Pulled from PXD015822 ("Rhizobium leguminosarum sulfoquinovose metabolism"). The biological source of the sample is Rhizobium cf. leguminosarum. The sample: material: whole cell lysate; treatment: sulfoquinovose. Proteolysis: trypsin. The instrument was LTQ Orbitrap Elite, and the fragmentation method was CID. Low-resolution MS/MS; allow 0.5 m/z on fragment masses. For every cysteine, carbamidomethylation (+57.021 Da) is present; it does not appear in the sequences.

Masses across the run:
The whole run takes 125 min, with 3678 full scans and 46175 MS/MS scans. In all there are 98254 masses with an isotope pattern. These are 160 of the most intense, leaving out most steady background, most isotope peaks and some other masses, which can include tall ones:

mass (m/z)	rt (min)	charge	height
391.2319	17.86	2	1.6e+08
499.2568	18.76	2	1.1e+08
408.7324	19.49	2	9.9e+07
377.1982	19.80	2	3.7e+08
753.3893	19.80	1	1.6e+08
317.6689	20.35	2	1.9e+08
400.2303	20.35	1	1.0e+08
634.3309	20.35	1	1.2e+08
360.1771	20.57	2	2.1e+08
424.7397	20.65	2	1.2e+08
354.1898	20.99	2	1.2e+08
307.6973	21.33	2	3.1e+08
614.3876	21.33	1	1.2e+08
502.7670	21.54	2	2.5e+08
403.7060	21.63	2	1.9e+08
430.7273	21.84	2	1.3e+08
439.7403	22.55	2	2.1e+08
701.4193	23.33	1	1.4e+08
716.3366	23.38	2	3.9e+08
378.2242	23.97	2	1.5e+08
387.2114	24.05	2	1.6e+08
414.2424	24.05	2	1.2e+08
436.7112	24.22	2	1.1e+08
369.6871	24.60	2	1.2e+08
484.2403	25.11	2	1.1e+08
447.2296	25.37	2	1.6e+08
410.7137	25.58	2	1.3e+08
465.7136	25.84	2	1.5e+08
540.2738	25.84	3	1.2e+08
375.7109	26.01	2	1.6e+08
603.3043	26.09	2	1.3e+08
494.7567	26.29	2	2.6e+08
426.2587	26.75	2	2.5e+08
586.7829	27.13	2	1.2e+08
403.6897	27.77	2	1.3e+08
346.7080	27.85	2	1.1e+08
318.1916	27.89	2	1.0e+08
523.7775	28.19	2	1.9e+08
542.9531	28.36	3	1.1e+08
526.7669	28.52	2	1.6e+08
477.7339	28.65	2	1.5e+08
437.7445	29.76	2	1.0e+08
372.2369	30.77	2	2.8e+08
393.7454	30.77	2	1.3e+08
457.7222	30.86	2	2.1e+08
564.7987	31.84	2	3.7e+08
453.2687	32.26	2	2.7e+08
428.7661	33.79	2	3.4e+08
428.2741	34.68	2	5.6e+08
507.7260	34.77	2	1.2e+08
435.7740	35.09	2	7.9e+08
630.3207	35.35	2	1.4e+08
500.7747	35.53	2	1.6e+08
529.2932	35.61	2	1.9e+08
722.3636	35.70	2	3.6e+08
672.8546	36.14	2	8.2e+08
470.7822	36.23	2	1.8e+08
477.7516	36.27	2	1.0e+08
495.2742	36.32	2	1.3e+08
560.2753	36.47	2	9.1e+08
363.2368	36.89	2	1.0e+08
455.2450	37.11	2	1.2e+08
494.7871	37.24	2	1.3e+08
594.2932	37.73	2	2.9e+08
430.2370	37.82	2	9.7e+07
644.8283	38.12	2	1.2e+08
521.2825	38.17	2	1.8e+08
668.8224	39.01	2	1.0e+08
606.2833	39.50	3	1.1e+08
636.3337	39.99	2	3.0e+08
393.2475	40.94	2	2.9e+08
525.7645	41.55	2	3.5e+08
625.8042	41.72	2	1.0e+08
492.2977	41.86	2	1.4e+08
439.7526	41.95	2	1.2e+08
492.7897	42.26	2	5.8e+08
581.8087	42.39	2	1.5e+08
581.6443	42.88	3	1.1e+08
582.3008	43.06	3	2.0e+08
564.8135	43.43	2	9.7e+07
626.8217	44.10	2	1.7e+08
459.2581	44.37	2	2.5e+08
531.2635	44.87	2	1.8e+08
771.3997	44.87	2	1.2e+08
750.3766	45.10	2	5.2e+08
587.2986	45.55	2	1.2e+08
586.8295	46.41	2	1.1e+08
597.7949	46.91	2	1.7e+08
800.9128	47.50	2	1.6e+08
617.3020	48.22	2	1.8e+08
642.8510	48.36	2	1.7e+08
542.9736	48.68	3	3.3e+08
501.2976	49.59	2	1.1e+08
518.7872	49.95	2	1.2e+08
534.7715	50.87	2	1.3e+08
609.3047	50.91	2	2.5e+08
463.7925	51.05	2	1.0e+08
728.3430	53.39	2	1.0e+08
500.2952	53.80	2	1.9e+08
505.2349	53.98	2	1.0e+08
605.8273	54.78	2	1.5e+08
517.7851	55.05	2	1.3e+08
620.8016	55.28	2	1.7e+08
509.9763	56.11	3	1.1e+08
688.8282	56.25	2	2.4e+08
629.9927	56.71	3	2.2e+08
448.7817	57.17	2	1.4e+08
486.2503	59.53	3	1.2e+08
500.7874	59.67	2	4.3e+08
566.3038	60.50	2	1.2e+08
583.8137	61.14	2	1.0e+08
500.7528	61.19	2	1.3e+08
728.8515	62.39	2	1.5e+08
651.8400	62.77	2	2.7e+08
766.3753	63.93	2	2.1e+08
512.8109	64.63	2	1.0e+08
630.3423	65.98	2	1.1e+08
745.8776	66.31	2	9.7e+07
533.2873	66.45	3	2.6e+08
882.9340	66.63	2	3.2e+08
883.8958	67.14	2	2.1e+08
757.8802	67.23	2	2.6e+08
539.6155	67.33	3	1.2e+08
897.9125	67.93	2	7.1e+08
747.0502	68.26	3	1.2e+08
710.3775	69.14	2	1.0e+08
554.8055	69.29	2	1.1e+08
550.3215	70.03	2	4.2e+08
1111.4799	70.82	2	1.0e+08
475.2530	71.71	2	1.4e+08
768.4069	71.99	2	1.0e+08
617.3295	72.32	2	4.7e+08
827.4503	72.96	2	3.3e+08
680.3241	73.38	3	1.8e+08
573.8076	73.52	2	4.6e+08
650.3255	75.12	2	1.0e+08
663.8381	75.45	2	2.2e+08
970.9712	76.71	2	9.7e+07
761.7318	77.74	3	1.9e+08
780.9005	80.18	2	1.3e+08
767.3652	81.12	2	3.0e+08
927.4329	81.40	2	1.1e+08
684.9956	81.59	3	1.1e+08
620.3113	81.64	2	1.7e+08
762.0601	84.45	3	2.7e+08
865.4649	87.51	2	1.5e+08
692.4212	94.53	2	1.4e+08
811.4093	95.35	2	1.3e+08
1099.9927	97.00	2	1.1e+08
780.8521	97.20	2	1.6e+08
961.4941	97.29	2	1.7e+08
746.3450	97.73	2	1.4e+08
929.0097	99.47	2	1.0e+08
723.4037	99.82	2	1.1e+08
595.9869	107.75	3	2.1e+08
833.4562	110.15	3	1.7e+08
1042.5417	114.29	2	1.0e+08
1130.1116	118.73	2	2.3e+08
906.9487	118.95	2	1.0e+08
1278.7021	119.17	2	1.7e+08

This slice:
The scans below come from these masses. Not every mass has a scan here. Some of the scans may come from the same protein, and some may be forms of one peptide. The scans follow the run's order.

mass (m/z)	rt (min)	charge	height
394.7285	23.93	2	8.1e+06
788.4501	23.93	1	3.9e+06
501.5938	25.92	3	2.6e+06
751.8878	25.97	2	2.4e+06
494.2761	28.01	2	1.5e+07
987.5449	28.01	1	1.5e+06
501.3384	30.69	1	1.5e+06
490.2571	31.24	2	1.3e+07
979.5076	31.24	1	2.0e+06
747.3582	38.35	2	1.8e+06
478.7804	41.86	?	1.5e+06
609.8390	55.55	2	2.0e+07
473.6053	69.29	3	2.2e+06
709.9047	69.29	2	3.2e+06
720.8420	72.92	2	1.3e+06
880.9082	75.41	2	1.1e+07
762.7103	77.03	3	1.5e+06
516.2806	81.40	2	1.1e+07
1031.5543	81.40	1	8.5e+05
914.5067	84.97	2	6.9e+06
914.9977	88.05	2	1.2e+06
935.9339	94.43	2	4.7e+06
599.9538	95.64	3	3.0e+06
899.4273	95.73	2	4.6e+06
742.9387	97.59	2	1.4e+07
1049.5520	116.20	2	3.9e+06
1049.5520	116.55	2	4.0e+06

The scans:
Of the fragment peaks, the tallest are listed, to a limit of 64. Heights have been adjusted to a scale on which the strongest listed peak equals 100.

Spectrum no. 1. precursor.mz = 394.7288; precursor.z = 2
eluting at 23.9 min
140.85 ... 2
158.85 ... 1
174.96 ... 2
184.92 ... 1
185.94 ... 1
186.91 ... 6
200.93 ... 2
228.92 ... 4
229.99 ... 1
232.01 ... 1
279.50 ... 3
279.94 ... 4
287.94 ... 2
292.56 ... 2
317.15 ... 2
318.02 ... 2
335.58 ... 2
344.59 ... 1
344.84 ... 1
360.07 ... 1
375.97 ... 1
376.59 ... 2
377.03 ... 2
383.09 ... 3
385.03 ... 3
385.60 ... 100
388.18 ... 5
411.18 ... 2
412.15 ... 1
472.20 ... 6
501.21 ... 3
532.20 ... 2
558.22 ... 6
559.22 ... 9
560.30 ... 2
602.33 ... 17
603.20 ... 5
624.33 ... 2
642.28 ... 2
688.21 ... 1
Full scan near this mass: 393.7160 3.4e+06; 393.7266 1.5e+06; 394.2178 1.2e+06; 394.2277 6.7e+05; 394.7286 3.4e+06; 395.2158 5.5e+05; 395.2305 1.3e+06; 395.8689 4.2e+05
Sequences that fit: {"ADTLAAVK": "98%"}
Ion assignments: y4 388.18, y5 +L 501.21, y6 +T 602.33, b2 +AD 186.91, b3 +T 287.94, b5 +LA 472.20, b4-H2O 383.09, p-H2O++ 385.60, y6 13C 603.20

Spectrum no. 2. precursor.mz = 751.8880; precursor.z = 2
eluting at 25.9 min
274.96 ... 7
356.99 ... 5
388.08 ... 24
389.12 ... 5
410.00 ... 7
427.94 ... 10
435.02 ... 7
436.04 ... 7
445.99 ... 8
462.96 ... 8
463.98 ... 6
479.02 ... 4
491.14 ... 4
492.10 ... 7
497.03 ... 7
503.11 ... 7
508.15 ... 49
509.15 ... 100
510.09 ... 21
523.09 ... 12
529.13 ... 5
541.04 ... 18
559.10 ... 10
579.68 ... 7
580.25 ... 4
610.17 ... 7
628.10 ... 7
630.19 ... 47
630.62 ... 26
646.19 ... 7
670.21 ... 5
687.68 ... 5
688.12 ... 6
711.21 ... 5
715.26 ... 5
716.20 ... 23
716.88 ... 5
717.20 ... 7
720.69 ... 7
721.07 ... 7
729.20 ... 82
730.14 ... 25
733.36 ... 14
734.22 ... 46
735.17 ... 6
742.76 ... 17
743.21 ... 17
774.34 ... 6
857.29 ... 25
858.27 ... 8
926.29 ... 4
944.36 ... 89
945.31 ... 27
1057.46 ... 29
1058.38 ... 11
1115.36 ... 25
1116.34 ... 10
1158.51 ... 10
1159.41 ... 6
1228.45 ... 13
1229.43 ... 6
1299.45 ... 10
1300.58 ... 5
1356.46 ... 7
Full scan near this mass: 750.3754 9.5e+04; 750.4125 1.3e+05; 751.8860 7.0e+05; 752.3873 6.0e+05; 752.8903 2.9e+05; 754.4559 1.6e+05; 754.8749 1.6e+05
Sequences that fit: {"AGDTTISKPEDIAGK": "99%"}
Ion assignments: y3 +AGK 274.96, y4 +I 388.08, y5 +D 503.11, y7 +PE 729.20, y8 +K 857.29, y9 +S 944.36, y10 +I 1057.46, y10++ 529.13, y11 +T 1158.51, y11++ 579.68, y12++ +T 630.19, y13++ +D 687.68, y14++ +G 716.20, b5 445.99, b6 +I 559.10, b7 +S 646.19, b8 +K 774.34, b11 +PED 1115.36, b12 +I 1228.45, b13 +A 1299.45, y7-H2O 711.21, y9-H2O 926.29, b5-H2O 427.94, b6-H2O 541.04, b7-H2O 628.10, p-H2O++ 742.76, y4 13C 389.12, y7 13C 730.14, y8 13C 858.27, y9 13C 945.31, y10 13C 1058.38, b11 13C 1116.34, y11 13C 1159.41, b12 13C 1229.43, b13 13C 1300.58

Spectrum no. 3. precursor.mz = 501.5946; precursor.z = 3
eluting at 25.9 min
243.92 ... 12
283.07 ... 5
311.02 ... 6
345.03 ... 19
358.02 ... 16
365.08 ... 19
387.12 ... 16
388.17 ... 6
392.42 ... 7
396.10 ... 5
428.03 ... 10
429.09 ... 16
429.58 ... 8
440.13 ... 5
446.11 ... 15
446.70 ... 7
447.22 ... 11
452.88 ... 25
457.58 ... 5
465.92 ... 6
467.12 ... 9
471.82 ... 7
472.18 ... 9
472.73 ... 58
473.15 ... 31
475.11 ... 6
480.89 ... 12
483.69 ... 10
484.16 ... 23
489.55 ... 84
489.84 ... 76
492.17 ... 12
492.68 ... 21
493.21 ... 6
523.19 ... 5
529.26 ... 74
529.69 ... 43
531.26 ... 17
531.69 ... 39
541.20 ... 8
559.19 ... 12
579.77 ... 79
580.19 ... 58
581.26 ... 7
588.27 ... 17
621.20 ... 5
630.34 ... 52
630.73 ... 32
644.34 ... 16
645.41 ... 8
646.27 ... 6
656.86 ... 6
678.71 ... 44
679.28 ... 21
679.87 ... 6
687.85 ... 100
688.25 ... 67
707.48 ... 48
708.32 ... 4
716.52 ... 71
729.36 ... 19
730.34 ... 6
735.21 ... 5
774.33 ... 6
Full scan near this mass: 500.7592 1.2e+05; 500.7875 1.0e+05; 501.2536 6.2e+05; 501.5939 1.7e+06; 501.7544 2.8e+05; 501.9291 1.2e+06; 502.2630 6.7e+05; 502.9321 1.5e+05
The same neutral mass as scan 2, at another charge and at about the same time. Shared peaks include scan 2's b6, b8, y7, y10++, y11++, y12++, y13++ and y14++.
Sequences that fit: {"AGDTTISKPEDIAGK": "99%"}
Ion assignments: y7 729.36, y7++ 365.08, y9++ +SK 472.73, y10++ +I 529.26, y11++ +T 579.77, y11+++ 387.12, y12++ +T 630.34, y13++ +D 687.85, y14++ +G 716.52, b3 +AGD 243.92, b4 +T 345.03, b5 +T 446.11, b6 +I 559.19, b8 +SK 774.33, b14++ 678.71, b6-H2O 541.20, a6 531.26, y7 13C 730.34

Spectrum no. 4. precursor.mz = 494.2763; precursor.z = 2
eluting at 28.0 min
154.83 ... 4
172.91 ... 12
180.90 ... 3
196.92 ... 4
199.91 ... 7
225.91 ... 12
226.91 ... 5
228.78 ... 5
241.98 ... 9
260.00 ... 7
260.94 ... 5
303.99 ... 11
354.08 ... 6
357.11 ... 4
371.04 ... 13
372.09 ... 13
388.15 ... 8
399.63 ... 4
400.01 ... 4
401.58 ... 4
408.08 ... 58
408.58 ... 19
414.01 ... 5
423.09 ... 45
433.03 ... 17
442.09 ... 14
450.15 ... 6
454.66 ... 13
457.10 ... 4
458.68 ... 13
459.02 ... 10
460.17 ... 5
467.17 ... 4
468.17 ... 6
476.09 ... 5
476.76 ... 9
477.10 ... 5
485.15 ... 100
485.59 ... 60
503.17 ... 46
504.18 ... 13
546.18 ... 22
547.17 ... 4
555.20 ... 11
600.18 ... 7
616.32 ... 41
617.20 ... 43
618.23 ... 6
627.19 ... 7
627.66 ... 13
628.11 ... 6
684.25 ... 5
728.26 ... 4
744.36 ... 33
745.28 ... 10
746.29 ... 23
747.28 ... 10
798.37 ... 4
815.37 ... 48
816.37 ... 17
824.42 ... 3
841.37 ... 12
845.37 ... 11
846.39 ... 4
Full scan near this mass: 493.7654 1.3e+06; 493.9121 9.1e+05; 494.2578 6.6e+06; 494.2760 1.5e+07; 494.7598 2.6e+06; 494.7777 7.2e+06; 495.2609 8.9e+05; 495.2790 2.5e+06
Sequences that fit: {"ATAQLDQLK": "99%"}
Ion assignments: y2 +LK 260.00, y3 +Q 388.15, y4 +D 503.17, y5 +L 616.32, y6 +Q 744.36, y7 +A 815.37, y7++ 408.08, y8++ +T 458.68, b2 +AT 172.91, b4 +AQ 372.09, b6 +LD 600.18, b7 +Q 728.26, b8 +L 841.37, y7-NH3 798.37, b4-H2O 354.08, b5-H2O 467.17, b5-NH3 468.17, b8-NH3 824.42, p-H2O++ 485.59, y4 13C 504.18, y6 13C 745.28, y7 13C 816.37

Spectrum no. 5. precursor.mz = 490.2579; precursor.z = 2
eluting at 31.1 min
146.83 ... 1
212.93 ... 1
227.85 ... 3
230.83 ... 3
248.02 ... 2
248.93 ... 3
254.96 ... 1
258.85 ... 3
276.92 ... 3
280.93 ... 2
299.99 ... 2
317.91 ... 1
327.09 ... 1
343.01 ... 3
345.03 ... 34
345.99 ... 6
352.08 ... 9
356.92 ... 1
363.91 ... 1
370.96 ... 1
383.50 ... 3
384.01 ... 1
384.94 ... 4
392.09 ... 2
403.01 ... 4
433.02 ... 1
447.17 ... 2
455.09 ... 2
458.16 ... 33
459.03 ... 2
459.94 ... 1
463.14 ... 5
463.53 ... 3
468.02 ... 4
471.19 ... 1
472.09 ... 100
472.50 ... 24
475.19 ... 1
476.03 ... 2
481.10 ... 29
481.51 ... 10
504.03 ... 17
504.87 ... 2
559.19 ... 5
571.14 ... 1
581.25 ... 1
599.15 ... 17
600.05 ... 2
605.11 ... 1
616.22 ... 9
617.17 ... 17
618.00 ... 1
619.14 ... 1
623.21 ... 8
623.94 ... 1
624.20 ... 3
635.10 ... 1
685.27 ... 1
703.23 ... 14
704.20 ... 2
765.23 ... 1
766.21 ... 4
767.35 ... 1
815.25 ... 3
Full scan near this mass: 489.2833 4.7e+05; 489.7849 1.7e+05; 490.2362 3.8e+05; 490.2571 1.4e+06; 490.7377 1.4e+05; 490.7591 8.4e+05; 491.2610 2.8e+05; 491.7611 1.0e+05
Sequences that fit: {"EFSGTLPTK": "99%"}
Ion assignments: y3 +PTK 345.03, y4 +L 458.16, y5 +T 559.19, y6 +G 616.22, y7 +S 703.23, y7++ 352.08, b2 +EF 276.92, y6-NH3 599.15, b2-H2O 258.85, b4-H2O 403.01, b5-H2O 504.03, b6-H2O 617.17, b8-H2O 815.25, a2 248.93, p-H2O++ 481.10, y4 13C 459.03, b5-H2O 13C 504.87, y6-NH3 13C 600.05, b6-H2O 13C 618.00

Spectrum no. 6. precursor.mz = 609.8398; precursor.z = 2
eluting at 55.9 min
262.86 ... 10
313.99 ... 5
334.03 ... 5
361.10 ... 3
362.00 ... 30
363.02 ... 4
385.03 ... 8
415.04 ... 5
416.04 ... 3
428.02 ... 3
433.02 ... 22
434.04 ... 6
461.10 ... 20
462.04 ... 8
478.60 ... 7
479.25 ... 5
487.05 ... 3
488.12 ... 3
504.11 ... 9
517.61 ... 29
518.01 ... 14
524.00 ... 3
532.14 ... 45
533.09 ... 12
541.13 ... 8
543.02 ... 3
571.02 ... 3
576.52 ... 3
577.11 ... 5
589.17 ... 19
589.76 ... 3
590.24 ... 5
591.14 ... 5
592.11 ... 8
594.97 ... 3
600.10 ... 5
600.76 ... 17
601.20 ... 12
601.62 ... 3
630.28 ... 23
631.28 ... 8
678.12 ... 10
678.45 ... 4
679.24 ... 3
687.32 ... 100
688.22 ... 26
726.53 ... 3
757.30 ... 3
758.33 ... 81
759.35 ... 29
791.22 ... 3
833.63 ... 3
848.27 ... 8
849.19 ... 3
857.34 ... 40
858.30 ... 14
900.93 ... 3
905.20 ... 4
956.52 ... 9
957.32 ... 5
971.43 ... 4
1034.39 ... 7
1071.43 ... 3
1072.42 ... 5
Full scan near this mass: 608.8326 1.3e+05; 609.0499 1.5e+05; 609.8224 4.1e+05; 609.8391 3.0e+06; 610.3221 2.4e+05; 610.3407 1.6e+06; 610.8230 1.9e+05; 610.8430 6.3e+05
Sequences that fit: {"FDVVAGPATITK": "99%"}
Ion assignments: y3 +ITK 361.10, y6 +PAT 630.28, y7 +G 687.32, y8 +A 758.33, y9 +V 857.34, y10 +V 956.52, y11 +D 1071.43, b2 +FD 262.86, b3 +V 362.00, b4 +V 461.10, b5 +A 532.14, b6 +G 589.17, b8 +PA 757.30, b10 +TI 971.43, b11 +T 1072.42, a3 334.03, a4 433.02, a5 504.11, p-H2O++ 600.76, b3 13C 363.02, y6 13C 631.28, y7 13C 688.22, y8 13C 759.35

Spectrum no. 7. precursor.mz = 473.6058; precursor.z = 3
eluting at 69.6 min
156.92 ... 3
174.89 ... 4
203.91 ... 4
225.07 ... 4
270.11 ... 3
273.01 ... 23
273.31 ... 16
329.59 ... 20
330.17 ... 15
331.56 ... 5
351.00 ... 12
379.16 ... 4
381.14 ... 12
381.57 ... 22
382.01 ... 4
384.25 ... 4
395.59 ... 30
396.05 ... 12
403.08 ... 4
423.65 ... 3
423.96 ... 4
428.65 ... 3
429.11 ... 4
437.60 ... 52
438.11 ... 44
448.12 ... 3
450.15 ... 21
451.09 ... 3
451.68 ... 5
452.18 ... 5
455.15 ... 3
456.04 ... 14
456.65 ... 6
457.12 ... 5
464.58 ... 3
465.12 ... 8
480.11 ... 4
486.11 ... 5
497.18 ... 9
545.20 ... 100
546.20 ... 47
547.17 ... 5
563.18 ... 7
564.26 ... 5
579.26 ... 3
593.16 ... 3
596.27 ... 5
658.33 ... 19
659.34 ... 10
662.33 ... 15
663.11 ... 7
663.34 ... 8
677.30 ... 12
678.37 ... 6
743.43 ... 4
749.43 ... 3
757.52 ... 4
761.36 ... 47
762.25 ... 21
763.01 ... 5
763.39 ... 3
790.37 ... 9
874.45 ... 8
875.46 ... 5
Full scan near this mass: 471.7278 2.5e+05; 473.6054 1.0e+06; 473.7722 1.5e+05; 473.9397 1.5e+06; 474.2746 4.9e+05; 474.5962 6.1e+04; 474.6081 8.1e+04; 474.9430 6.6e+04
Sequences that fit: {"KGTFEVVLPPFGK": "99%"}
Ion assignments: y4 448.12, y5 +P 545.20, y6 +L 658.33, y6++ 329.59, y7 +V 757.52, y7++ 379.16, b5 563.18, b6 +V 662.33, b7 +V 761.36, b7++ 381.57, b8 +L 874.45, b8++ 437.60, b3-NH3 270.11, y5++ or b5-H2O++ 273.01, y5 13C 546.20, y6 13C 659.34, b7 13C 762.25, b8 13C 875.46

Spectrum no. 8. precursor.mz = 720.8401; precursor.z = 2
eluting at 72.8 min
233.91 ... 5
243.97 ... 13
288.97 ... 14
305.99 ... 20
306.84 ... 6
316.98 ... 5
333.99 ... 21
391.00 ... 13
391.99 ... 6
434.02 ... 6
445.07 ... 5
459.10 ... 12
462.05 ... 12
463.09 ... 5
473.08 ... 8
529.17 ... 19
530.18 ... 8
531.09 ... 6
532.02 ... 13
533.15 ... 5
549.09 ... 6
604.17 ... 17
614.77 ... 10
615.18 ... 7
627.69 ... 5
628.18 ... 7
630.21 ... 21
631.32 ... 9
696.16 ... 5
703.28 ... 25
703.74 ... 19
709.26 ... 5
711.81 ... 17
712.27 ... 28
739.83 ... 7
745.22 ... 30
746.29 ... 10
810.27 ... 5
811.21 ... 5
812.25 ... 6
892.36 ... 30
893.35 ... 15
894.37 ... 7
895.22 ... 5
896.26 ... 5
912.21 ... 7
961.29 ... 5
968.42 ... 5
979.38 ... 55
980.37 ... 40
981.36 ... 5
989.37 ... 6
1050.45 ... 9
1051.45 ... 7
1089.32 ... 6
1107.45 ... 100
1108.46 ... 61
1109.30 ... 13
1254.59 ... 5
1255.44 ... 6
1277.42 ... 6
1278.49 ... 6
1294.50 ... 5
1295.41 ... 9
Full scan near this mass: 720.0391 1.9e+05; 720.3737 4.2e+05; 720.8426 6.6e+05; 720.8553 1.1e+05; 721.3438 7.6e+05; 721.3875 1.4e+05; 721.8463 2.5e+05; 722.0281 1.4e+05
Sequences that fit: {"WFGASFDTPDAVK": "99%"}
Ion assignments: y5 529.17, y6 +T 630.21, y7 +D 745.22, y8 +F 892.36, y9 +S 979.38, y10 +A 1050.45, y11 +G 1107.45, y12 +F 1254.59, y12++ 627.69, b2 +WF 333.99, b3 +G 391.00, b4 +A 462.05, b5 +S 549.09, b6 +F 696.16, b7 +D 811.21, b8 +T 912.21, b12 1294.50, y9-H2O 961.29, y11-H2O 1089.32, b4-NH3 445.07, b12-NH3 1277.42, a2 305.99, a4 434.02, p-H2O++ 711.81, y5 13C 530.18, y6 13C 631.32, y7 13C 746.29, y8 13C 893.35, y9 13C 980.37, y10 13C 1051.45, y11 13C 1108.46, b12-NH3 13C 1278.49

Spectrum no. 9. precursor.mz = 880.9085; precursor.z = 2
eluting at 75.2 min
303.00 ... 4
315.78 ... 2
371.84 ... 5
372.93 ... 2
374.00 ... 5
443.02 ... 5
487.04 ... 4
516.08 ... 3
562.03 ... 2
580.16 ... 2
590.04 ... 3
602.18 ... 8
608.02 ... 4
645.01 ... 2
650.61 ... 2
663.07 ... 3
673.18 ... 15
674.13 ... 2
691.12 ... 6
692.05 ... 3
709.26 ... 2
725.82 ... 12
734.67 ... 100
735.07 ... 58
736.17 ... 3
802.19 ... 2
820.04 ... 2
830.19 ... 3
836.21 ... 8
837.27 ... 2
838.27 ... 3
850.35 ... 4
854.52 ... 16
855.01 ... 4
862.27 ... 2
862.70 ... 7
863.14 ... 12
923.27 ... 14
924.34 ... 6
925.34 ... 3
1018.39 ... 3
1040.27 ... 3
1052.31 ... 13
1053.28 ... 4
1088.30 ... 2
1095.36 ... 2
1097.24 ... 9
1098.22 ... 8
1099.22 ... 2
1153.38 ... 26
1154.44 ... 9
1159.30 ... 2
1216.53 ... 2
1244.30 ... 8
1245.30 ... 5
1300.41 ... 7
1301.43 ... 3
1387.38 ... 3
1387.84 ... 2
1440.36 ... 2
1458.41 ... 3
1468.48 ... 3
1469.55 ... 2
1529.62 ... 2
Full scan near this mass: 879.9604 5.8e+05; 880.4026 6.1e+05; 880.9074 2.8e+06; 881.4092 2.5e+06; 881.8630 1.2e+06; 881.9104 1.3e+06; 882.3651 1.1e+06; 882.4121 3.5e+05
Sequences that fit: {"EYPAFTESYADLAAGR": "99%"}
Ion assignments: y3 +AGR 303.00, y4 +A 374.00, y5 +L 487.04, y6 +D 602.18, y7 +A 673.18, y8 +Y 836.21, y9 +S 923.27, y10 +E 1052.31, y11 +T 1153.38, y12 +F 1300.41, y14 +PA 1468.48, y14++ 734.67, b5 608.02, b7 +TE 838.27, b9 +SY 1088.30, b10 +A 1159.30, b12 +DL 1387.38, b13 +A 1458.41, b14 +A 1529.62, y14-H2O++ 725.82, b3-H2O 371.84, b4-H2O 443.02, b5-H2O 590.04, b6-H2O 691.12, y7 13C 674.13, b6-H2O 13C 692.05, y8 13C 837.27, y9 13C 924.34, y10 13C 1053.28, y11 13C 1154.44, y12 13C 1301.43, y14 13C 1469.55

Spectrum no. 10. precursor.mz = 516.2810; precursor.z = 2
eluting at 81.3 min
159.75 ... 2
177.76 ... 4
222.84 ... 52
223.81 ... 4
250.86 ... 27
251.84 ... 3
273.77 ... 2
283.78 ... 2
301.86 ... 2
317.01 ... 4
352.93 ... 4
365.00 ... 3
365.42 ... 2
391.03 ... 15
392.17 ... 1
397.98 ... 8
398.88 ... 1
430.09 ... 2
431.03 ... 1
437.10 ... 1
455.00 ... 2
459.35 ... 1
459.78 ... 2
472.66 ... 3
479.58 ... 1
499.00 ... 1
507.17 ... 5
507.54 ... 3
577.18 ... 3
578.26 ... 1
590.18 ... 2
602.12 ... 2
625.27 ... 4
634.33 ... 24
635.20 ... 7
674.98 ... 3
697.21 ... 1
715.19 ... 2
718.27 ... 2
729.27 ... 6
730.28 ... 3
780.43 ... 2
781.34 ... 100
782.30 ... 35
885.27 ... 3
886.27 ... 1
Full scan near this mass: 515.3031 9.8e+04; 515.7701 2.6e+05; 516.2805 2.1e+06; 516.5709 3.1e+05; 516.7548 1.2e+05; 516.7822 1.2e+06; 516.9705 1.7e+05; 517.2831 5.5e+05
Sequences that fit: {"SYFGFIGLK": "99%"}
Ion assignments: y3 +GLK 317.01, y4 +I 430.09, y5 +F 577.18, y6 +G 634.33, y7 +F 781.34, y7++ 391.03, y8++ +Y 472.66, b2 +SY 250.86, b3 +F 397.98, b4 +G 455.00, b5 +F 602.12, b6 +I 715.19, b8 +GL 885.27, a2 222.84, p-H2O++ 507.17, b3 13C 398.88, y5 13C 578.26, y6 13C 635.20, y7 13C 782.30, b8 13C 886.27

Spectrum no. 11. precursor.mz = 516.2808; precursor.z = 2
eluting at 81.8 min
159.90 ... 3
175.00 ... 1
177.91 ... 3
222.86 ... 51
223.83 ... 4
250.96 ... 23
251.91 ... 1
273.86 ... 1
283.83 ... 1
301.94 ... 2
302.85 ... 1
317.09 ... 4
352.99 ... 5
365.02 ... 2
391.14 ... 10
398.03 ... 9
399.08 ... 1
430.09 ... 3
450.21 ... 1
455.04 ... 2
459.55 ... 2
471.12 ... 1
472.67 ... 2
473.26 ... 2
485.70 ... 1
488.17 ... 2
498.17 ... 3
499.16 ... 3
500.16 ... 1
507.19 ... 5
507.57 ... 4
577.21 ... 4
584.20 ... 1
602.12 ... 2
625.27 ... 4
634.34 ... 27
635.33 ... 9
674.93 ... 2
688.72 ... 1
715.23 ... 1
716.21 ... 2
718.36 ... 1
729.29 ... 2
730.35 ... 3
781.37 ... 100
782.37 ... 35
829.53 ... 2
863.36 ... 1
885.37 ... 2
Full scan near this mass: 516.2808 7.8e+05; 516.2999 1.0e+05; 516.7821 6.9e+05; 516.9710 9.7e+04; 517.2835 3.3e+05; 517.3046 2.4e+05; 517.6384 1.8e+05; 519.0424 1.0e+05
Same precursor as scan 10. Recurring here: that scan's b6, b8, y3, y4, y5, y6, y7 and y7++.
Sequences that fit: {"SYFGFIGLK": "99%"}
Ion assignments: y3 +GLK 317.09, y4 +I 430.09, y5 +F 577.21, y6 +G 634.34, y7 +F 781.37, y7++ 391.14, b2 +SY 250.96, b3 +F 398.03, b5 +GF 602.12, b6 +I 715.23, b8 +GL 885.37, a2 222.86, p-H2O++ 507.19, b3 13C 399.08, y6 13C 635.33, y7 13C 782.37

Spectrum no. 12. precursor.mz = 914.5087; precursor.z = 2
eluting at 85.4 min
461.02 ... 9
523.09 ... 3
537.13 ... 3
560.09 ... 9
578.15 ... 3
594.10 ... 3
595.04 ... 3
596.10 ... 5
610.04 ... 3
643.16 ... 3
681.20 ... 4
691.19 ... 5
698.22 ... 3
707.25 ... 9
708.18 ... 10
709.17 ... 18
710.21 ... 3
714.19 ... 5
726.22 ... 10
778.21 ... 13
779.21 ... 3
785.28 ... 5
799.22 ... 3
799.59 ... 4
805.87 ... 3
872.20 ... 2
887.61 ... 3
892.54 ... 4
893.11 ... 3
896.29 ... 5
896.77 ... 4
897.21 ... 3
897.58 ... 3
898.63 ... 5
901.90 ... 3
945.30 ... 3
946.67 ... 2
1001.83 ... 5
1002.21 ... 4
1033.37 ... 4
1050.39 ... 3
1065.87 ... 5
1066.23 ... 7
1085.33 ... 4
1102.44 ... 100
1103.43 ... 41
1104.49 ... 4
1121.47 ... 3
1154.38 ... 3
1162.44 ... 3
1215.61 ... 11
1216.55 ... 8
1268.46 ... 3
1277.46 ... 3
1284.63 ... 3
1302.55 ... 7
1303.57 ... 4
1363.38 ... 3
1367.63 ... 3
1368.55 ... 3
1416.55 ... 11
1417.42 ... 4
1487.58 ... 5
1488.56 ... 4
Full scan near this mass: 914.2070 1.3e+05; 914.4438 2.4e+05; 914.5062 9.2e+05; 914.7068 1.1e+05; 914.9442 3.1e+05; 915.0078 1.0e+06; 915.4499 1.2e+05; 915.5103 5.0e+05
Sequences that fit: {"IAGVANSLPNIAFVASQR": "99%"}
Ion assignments: y4 461.02, y5 +V 560.09, y6 +F 707.25, y7 +A 778.21, y10 +PNI 1102.44, y11 +L 1215.61, y12 +S 1302.55, y13 +N 1416.55, y14 +A 1487.58, b8 726.22, b11 +PNI 1050.39, b12 +A 1121.47, b13 +F 1268.46, b14 +V 1367.63, y10-NH3 1085.33, b7-H2O 595.04, b7-NH3 596.10, b8-H2O 708.18, b8-NH3 709.17, b11-NH3 1033.37, a8 698.22, b8-NH3 13C 710.21, y7 13C 779.21, y10 13C 1103.43, y11 13C 1216.55, y12 13C 1303.57, b14 13C 1368.55, y13 13C 1417.42, y14 13C 1488.56

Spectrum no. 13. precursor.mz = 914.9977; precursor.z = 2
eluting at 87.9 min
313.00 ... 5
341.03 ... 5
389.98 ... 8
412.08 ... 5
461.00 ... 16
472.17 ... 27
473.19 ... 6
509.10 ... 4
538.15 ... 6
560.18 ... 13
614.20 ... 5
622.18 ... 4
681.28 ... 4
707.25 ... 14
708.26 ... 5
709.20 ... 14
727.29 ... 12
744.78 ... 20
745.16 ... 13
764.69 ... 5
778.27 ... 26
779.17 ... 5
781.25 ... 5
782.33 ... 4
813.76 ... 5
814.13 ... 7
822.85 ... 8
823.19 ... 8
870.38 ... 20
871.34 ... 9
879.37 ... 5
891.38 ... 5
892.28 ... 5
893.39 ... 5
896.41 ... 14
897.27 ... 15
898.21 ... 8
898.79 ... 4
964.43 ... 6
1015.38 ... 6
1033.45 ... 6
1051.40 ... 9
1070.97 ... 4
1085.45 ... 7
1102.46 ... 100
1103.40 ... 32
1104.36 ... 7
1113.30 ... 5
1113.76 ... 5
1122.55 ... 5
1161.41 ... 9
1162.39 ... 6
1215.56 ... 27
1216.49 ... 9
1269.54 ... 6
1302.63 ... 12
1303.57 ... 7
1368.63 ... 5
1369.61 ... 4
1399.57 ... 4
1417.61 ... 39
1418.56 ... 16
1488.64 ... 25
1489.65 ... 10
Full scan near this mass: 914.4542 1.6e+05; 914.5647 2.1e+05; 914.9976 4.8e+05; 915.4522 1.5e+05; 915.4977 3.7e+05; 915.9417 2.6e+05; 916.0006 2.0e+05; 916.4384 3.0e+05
Against scan 12, the neutral mass is about 0.98 Da heavier. Shared peaks include that scan's y4, y5, y6, y7, y10, y11 and y12.
Sequences that fit: {"IAGVAN[Deamidated]SLPNIAFVASQR": "98%"}
Ion assignments: y3 +SQR 389.98, y4 +A 461.00, y5 +V 560.18, y6 +F 707.25, y7 +A 778.27, y8 +I 891.38, y10 +PN 1102.46, y11 +L 1215.56, y12 +S 1302.63, y13 +N[Deamidated] 1417.61, y14 +A 1488.64, y14++ 744.78, y16++ +GV 822.85, b4 341.03, b5 +A 412.08, b7 +N[Deamidated]S 614.20, b8 +L 727.29, b11 +PNI 1051.40, b12 +A 1122.55, b13 +F 1269.54, b14 +V 1368.63, y10-NH3 1085.45, y13-H2O 1399.57, b6-H2O 509.10, b11-H2O 1033.45, b8-H2O or y13++ 709.20, y6 13C 708.26, y7 13C 779.17, y10 13C 1103.40, y11 13C 1216.49, y12 13C 1303.57, b14 13C 1369.61, y13 13C 1418.56, y14 13C 1489.65

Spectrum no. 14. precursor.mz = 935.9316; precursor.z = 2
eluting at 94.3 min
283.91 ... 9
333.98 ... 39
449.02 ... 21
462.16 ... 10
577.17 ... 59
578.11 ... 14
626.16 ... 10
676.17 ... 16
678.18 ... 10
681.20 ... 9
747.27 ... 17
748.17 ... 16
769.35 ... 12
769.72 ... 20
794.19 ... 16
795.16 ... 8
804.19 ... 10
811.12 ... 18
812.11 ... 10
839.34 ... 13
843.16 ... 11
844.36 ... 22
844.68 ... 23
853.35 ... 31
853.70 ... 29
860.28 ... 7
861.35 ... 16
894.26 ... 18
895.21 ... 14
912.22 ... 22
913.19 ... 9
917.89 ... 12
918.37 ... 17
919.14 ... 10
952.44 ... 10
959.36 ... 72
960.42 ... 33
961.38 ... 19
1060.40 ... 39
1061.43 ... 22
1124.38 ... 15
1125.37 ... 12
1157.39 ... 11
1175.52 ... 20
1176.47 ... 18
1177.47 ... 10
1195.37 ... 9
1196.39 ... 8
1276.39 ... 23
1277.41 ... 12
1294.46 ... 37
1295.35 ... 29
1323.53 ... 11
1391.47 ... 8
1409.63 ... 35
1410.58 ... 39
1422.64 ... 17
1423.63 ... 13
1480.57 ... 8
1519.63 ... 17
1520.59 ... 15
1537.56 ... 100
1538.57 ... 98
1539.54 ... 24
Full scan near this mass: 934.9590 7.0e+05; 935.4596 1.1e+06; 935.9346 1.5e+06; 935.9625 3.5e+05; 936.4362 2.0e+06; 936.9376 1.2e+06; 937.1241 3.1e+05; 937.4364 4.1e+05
Against scan 8, this peptide measures about 430.18 Da heavier. The peaks in common include scan 8's b4, b7, b8 and b12. Shifted by that mass: scan 8's y5 to 959.36 (y9 here), y6 to 1060.40 (y10 here), y7 to 1175.52 (y11 here), y9 to 1409.63 (y13 here), y10 to 1480.57 (y14 here).
Sequences that fit: {"WFGASFDTPDAVKDPAF": "99%"}
Ion assignments: y4 449.02, y5 +K 577.17, y6 +V 676.17, y7 +A 747.27, y9 +PD 959.36, y10 +T 1060.40, y11 +D 1175.52, y13 +SF 1409.63, y14 +A 1480.57, y15 +G 1537.56, b4 462.16, b7 +SFD 811.12, b8 +T 912.22, b10 +PD 1124.38, b11 +A 1195.37, b12 +V 1294.46, b13 +K 1422.64, b16++ +DPA 853.35, y11-H2O 1157.39, b6-H2O 678.18, b8-H2O 894.26, b12-H2O 1276.39, y3 or b2 333.98, y15++ or b14++ 769.35, b14-H2O or y15-H2O 1519.63, y5 13C 578.11, b7 13C 812.11, b8 13C 913.19, y9 13C 960.42, y10 13C 1061.43, b10 13C 1125.37, y11 13C 1176.47, b11 13C 1196.39, b12-H2O 13C 1277.41, b12 13C 1295.35, b13 13C 1423.63, y15 13C 1538.57

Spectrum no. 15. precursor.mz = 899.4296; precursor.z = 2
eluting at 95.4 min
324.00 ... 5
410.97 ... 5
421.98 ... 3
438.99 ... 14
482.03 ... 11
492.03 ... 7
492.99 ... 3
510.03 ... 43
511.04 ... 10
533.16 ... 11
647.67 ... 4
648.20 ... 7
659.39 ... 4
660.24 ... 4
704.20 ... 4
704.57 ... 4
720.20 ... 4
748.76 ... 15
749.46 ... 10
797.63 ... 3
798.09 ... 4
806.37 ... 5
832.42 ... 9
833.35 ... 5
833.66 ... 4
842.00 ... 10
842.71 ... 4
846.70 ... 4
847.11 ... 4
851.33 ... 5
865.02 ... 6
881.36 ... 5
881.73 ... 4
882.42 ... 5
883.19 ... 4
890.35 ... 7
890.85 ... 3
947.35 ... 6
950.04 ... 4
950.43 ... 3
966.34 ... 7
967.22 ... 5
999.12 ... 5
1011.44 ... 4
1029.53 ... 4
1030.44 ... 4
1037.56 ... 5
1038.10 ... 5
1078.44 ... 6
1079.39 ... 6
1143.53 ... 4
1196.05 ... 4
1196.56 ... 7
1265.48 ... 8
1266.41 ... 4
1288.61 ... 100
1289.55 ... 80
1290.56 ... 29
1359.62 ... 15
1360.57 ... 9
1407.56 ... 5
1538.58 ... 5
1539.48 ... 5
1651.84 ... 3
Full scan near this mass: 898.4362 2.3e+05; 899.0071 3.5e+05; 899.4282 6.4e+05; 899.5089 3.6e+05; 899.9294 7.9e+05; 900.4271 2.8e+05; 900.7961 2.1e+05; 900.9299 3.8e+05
Sequences that fit: {"DADHAPLMDAIDAAMLK": "99%"}
Ion assignments: y5 533.16, y6 +D 648.20, y8 +AI 832.42, y9 +D 947.35, y10 +M 1078.44, y12 +PL 1288.61, y13 +A 1359.62, y14++ +H 748.76, y15++ +D 806.37, y16++ +A 842.00, b4 438.99, b5 +A 510.03, b7 +PL 720.20, b8 +M 851.33, b9 +D 966.34, b12 +AID 1265.48, b14 +AA 1407.56, b15 +M 1538.58, b5-H2O 492.03, a5 482.03, p-H2O++ 890.35, b5 13C 511.04, b9 13C 967.22, b12 13C 1266.41, y12 13C 1289.55, y13 13C 1360.57, b15 13C 1539.48

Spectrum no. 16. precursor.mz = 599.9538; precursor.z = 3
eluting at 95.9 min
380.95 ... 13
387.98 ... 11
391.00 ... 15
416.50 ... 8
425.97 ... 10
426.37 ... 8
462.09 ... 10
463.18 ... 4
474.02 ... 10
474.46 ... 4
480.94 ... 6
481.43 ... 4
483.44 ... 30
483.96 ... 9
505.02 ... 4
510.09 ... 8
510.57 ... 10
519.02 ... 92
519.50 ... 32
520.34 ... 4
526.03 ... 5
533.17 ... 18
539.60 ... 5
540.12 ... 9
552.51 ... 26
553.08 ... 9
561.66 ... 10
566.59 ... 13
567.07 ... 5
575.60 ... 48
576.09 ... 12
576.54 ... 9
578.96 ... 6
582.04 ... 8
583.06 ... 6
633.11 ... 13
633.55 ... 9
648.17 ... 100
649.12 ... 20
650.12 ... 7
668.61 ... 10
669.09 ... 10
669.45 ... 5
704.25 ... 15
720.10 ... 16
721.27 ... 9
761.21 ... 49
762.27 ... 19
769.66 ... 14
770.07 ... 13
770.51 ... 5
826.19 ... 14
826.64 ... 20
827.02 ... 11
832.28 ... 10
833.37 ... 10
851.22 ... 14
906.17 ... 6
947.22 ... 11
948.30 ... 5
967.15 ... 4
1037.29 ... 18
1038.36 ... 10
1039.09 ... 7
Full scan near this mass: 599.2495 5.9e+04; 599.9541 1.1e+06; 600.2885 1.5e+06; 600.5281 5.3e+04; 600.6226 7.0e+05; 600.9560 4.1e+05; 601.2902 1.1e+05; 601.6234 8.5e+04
The same neutral mass as scan 15, in a different charge state and at about the same time. The peaks in common include scan 15's b5, b7, b8, y5, y6 and y8.
Sequences that fit: {"DADHAPLMDAIDAAMLK": "99%"}
Ion assignments: y3 +MLK 391.00, y4 +A 462.09, y5 +A 533.17, y6 +D 648.17, y7 +I 761.21, y8 +A 832.28, y8++ 416.50, y9++ +D 474.02, y10++ +M 540.12, b5 510.09, b7 +PL 720.10, b8 +M 851.22, b8++ 425.97, b10 +DA 1037.29, b10++ 519.02, b11++ +I 575.60, b12++ +D 633.11, b13++ +A 668.61, b14++ +A 704.25, b15++ +M 769.66, b16++ +L 826.19, b11-H2O++ 566.59, y4 13C 463.18, y6 13C 649.12, b7 13C 721.27, y7 13C 762.27, b10 13C 1038.36

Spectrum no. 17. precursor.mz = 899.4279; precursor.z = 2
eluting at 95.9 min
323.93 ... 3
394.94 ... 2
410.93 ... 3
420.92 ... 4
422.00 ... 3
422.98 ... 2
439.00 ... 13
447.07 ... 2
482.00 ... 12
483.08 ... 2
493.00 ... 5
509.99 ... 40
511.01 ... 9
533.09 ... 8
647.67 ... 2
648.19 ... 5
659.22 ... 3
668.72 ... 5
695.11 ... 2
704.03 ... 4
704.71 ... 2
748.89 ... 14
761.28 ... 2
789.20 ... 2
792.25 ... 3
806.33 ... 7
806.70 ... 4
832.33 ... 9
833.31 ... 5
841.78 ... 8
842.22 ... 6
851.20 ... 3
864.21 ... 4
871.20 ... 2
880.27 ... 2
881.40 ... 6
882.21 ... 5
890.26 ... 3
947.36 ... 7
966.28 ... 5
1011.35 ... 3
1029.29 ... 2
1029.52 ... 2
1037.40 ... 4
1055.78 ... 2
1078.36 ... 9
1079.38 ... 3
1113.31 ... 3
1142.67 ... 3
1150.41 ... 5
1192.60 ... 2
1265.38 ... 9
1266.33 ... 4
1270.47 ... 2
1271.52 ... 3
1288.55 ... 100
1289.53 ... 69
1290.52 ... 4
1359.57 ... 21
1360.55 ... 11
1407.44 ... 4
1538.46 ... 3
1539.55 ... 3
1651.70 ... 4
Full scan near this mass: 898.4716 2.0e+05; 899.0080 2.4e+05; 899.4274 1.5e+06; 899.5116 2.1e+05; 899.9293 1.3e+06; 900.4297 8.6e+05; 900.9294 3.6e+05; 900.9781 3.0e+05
Same neutral mass as scan 16, in a different charge state and at about the same time. Recurring here: scan 16's b5, b8, b10, y5, y6, y7 and y8.
Sequences that fit: {"DADHAPLMDAIDAAMLK": "99%"}
Ion assignments: y5 533.09, y6 +D 648.19, y7 +I 761.28, y8 +A 832.33, y9 +D 947.36, y10 +M 1078.36, y12 +PL 1288.55, y13 +A 1359.57, y14++ +H 748.89, y15++ +D 806.33, y16++ +A 841.78, b4 439.00, b5 +A 509.99, b8 +PLM 851.20, b9 +D 966.28, b10 +A 1037.40, b11 +I 1150.41, b12 +D 1265.38, b14 +AA 1407.44, b15 +M 1538.46, b16 +L 1651.70, y12-H2O 1270.47, y12-NH3 1271.52, b4-H2O 420.92, b5-NH3 493.00, a4 410.93, a5 482.00, p-H2O++ 890.26, b5 13C 511.01, y10 13C 1079.38, b12 13C 1266.33, y12 13C 1289.53, y13 13C 1360.55, b15 13C 1539.55

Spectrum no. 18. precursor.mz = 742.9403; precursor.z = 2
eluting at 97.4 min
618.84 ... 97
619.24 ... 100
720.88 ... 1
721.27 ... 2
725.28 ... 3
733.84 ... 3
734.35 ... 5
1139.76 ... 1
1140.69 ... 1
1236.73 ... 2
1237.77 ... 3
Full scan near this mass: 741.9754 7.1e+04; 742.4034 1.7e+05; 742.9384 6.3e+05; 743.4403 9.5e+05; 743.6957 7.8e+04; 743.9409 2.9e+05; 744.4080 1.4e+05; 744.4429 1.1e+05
Sequences that fit: {"FTPPIAEATIAILK": "40%", "FTPPLAEATIAILK": "20%"}
These differ only by I and L, which have the same mass.
Ion assignments for the first candidate: y12 1236.73, y12++ 619.24, p-H2O++ 733.84

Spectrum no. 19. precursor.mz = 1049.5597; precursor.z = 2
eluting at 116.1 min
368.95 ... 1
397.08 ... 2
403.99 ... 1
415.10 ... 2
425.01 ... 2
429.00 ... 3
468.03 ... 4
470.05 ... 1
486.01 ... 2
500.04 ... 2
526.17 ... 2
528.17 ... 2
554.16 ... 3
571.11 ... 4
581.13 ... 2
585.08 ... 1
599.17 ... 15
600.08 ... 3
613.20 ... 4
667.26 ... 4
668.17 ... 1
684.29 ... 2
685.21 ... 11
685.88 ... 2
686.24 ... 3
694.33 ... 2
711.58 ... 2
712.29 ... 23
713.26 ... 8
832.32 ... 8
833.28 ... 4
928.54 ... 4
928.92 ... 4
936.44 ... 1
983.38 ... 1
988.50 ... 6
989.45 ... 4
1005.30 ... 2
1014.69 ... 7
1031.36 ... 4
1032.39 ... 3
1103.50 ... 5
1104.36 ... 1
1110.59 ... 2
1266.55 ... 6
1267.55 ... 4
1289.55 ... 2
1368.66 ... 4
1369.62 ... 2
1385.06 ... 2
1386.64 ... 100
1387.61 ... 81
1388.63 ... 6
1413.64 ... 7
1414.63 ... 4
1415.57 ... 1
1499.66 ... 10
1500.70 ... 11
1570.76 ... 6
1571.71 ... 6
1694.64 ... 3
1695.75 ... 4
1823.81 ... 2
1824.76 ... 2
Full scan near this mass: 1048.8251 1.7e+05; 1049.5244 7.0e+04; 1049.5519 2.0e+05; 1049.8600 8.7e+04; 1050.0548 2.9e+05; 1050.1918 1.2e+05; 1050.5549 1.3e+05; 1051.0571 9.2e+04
Sequences that fit: {"IEWVALPWDGVFPALEAGK": "90%"}
Ion assignments: y7 685.21, y8 +F 832.32, y10 +GV 988.50, y11 +D 1103.50, y12 +W 1289.55, y13 +P 1386.64, y14 +L 1499.66, y15 +A 1570.76, y17++ +WV 928.54, b3 +IEW 429.00, b4 +V 528.17, b5 +A 599.17, b6 +L 712.29, b11 1266.55, b12 +F 1413.64, b16 1823.81, y7-H2O 667.26, y13-H2O 1368.66, b6-H2O 694.33, a6 684.29, b5 13C 600.08, b6 13C 713.26, y8 13C 833.28, y10 13C 989.45, y11 13C 1104.36, b11 13C 1267.55, y13 13C 1387.61, b12 13C 1414.63, y14 13C 1500.70, y15 13C 1571.71, b16 13C 1824.76

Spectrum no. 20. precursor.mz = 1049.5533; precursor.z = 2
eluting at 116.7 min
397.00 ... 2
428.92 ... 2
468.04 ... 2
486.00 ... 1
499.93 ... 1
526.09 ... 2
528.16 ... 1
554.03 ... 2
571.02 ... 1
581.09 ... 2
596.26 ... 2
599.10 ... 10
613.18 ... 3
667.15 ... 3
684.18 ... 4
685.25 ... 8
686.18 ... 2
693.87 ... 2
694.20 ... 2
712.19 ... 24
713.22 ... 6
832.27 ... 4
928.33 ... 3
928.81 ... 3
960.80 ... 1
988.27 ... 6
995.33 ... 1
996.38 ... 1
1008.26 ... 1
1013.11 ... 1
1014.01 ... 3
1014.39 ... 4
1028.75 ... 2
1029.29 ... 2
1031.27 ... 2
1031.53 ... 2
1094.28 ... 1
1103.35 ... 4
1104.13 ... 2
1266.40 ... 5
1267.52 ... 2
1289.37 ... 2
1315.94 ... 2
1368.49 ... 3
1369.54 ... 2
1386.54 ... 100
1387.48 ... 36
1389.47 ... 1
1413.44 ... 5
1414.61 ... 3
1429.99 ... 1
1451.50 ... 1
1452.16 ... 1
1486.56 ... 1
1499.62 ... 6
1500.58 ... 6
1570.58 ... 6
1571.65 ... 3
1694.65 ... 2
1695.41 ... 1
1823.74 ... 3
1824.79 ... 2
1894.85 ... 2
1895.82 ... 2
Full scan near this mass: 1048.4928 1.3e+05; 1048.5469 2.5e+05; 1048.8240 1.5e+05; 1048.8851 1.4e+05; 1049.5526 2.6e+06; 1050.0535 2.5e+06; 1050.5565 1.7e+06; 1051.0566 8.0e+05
The same precursor as scan 19. Recurring here: that scan's y8, y10, y11, y12, y13, y14, y15 and y17++.
Sequences that fit: {"IEWVALPWDGVFPALEAGK": "99%"}
Ion assignments: y7 685.25, y8 +F 832.27, y10 +GV 988.27, y11 +D 1103.35, y12 +W 1289.37, y13 +P 1386.54, y14 +L 1499.62, y15 +A 1570.58, y17++ +WV 928.33, b3 +IEW 428.92, b5 +VA 599.10, b6 +L 712.19, b11 1266.40, b12 +F 1413.44, b15 +PAL 1694.65, b16 +E 1823.74, b17 +A 1894.85, y7-H2O 667.15, y13-H2O 1368.49, b5-H2O 581.09, a6 684.18, y7 13C 686.18, b6 13C 713.22, b11 13C 1267.52, y13 13C 1387.48, b12 13C 1414.61, y14 13C 1500.58, y15 13C 1571.65, b16 13C 1824.79, b17 13C 1895.82

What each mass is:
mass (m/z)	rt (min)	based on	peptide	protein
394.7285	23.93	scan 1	ADTLAAVK	Amino acid ABC transporter (A0A2K9ZIW0)
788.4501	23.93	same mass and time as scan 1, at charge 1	ADTLAAVK	Amino acid ABC transporter (A0A2K9ZIW0)
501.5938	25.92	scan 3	AGDTTISKPEDIAGK	Amino acid ABC transporter (A0A2K9ZIW0)
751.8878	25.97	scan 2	AGDTTISKPEDIAGK	Amino acid ABC transporter (A0A2K9ZIW0)
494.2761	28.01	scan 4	ATAQLDQLK	Amino acid ABC transporter (A0A2K9ZIW0)
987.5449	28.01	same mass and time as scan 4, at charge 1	ATAQLDQLK	Amino acid ABC transporter (A0A2K9ZIW0)
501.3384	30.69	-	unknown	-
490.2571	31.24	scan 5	EFSGTLPTK	Amino acid ABC transporter (A0A2K9ZIW0)
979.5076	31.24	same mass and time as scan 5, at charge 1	EFSGTLPTK	Amino acid ABC transporter (A0A2K9ZIW0)
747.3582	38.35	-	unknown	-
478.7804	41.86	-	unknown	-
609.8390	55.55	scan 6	FDVVAGPATITK	Amino acid ABC transporter (A0A2K9ZIW0)
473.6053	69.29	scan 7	KGTFEVVLPPFGK	Amino acid ABC transporter (A0A2K9ZIW0)
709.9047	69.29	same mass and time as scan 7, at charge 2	KGTFEVVLPPFGK	Amino acid ABC transporter (A0A2K9ZIW0)
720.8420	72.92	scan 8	WFGASFDTPDAVK	Amino acid ABC transporter (A0A2K9ZIW0)
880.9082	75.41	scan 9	EYPAFTESYADLAAGR	Amino acid ABC transporter (A0A2K9ZIW0)
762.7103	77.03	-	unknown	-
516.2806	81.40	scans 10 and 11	SYFGFIGLK	Amino acid ABC transporter (A0A2K9ZIW0)
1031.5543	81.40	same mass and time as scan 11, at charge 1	SYFGFIGLK	Amino acid ABC transporter (A0A2K9ZIW0)
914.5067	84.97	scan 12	IAGVANSLPNIAFVASQR	Amino acid ABC transporter (A0A2K9ZIW0)
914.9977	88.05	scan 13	IAGVAN[Deamidated]SLPNIAFVASQR	Amino acid ABC transporter (A0A2K9ZIW0)
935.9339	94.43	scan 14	WFGASFDTPDAVKDPAF	Amino acid ABC transporter (A0A2K9ZIW0)
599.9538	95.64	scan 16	DADHAPLMDAIDAAMLK	Amino acid ABC transporter (A0A2K9ZIW0)
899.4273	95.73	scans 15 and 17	DADHAPLMDAIDAAMLK	Amino acid ABC transporter (A0A2K9ZIW0)
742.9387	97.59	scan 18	FTPPIAEATIAILK (only a guess)	Amino acid ABC transporter (A0A2K9ZIW0), if the peptide is right
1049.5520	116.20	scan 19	IEWVALPWDGVFPALEAGK	Amino acid ABC transporter (A0A2K9ZIW0)
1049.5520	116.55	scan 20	IEWVALPWDGVFPALEAGK	Amino acid ABC transporter (A0A2K9ZIW0)

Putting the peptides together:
- Scans 1, 2, 3, 4, 5, 6, 7, 8, 9, 10, 11, 12, 13, 14, 15, 16, 17, 19 and 20: 13 peptides of Amino acid ABC transporter (CUJ84_pRLN5000143, A0A2K9ZIW0, Rhizobium leguminosarum). These scans cover residues 28-35, 78-108, 131-145, 152-169, 174-220, 222-247 and 261-277 of its 277 residues. Scan 18 may belong here too.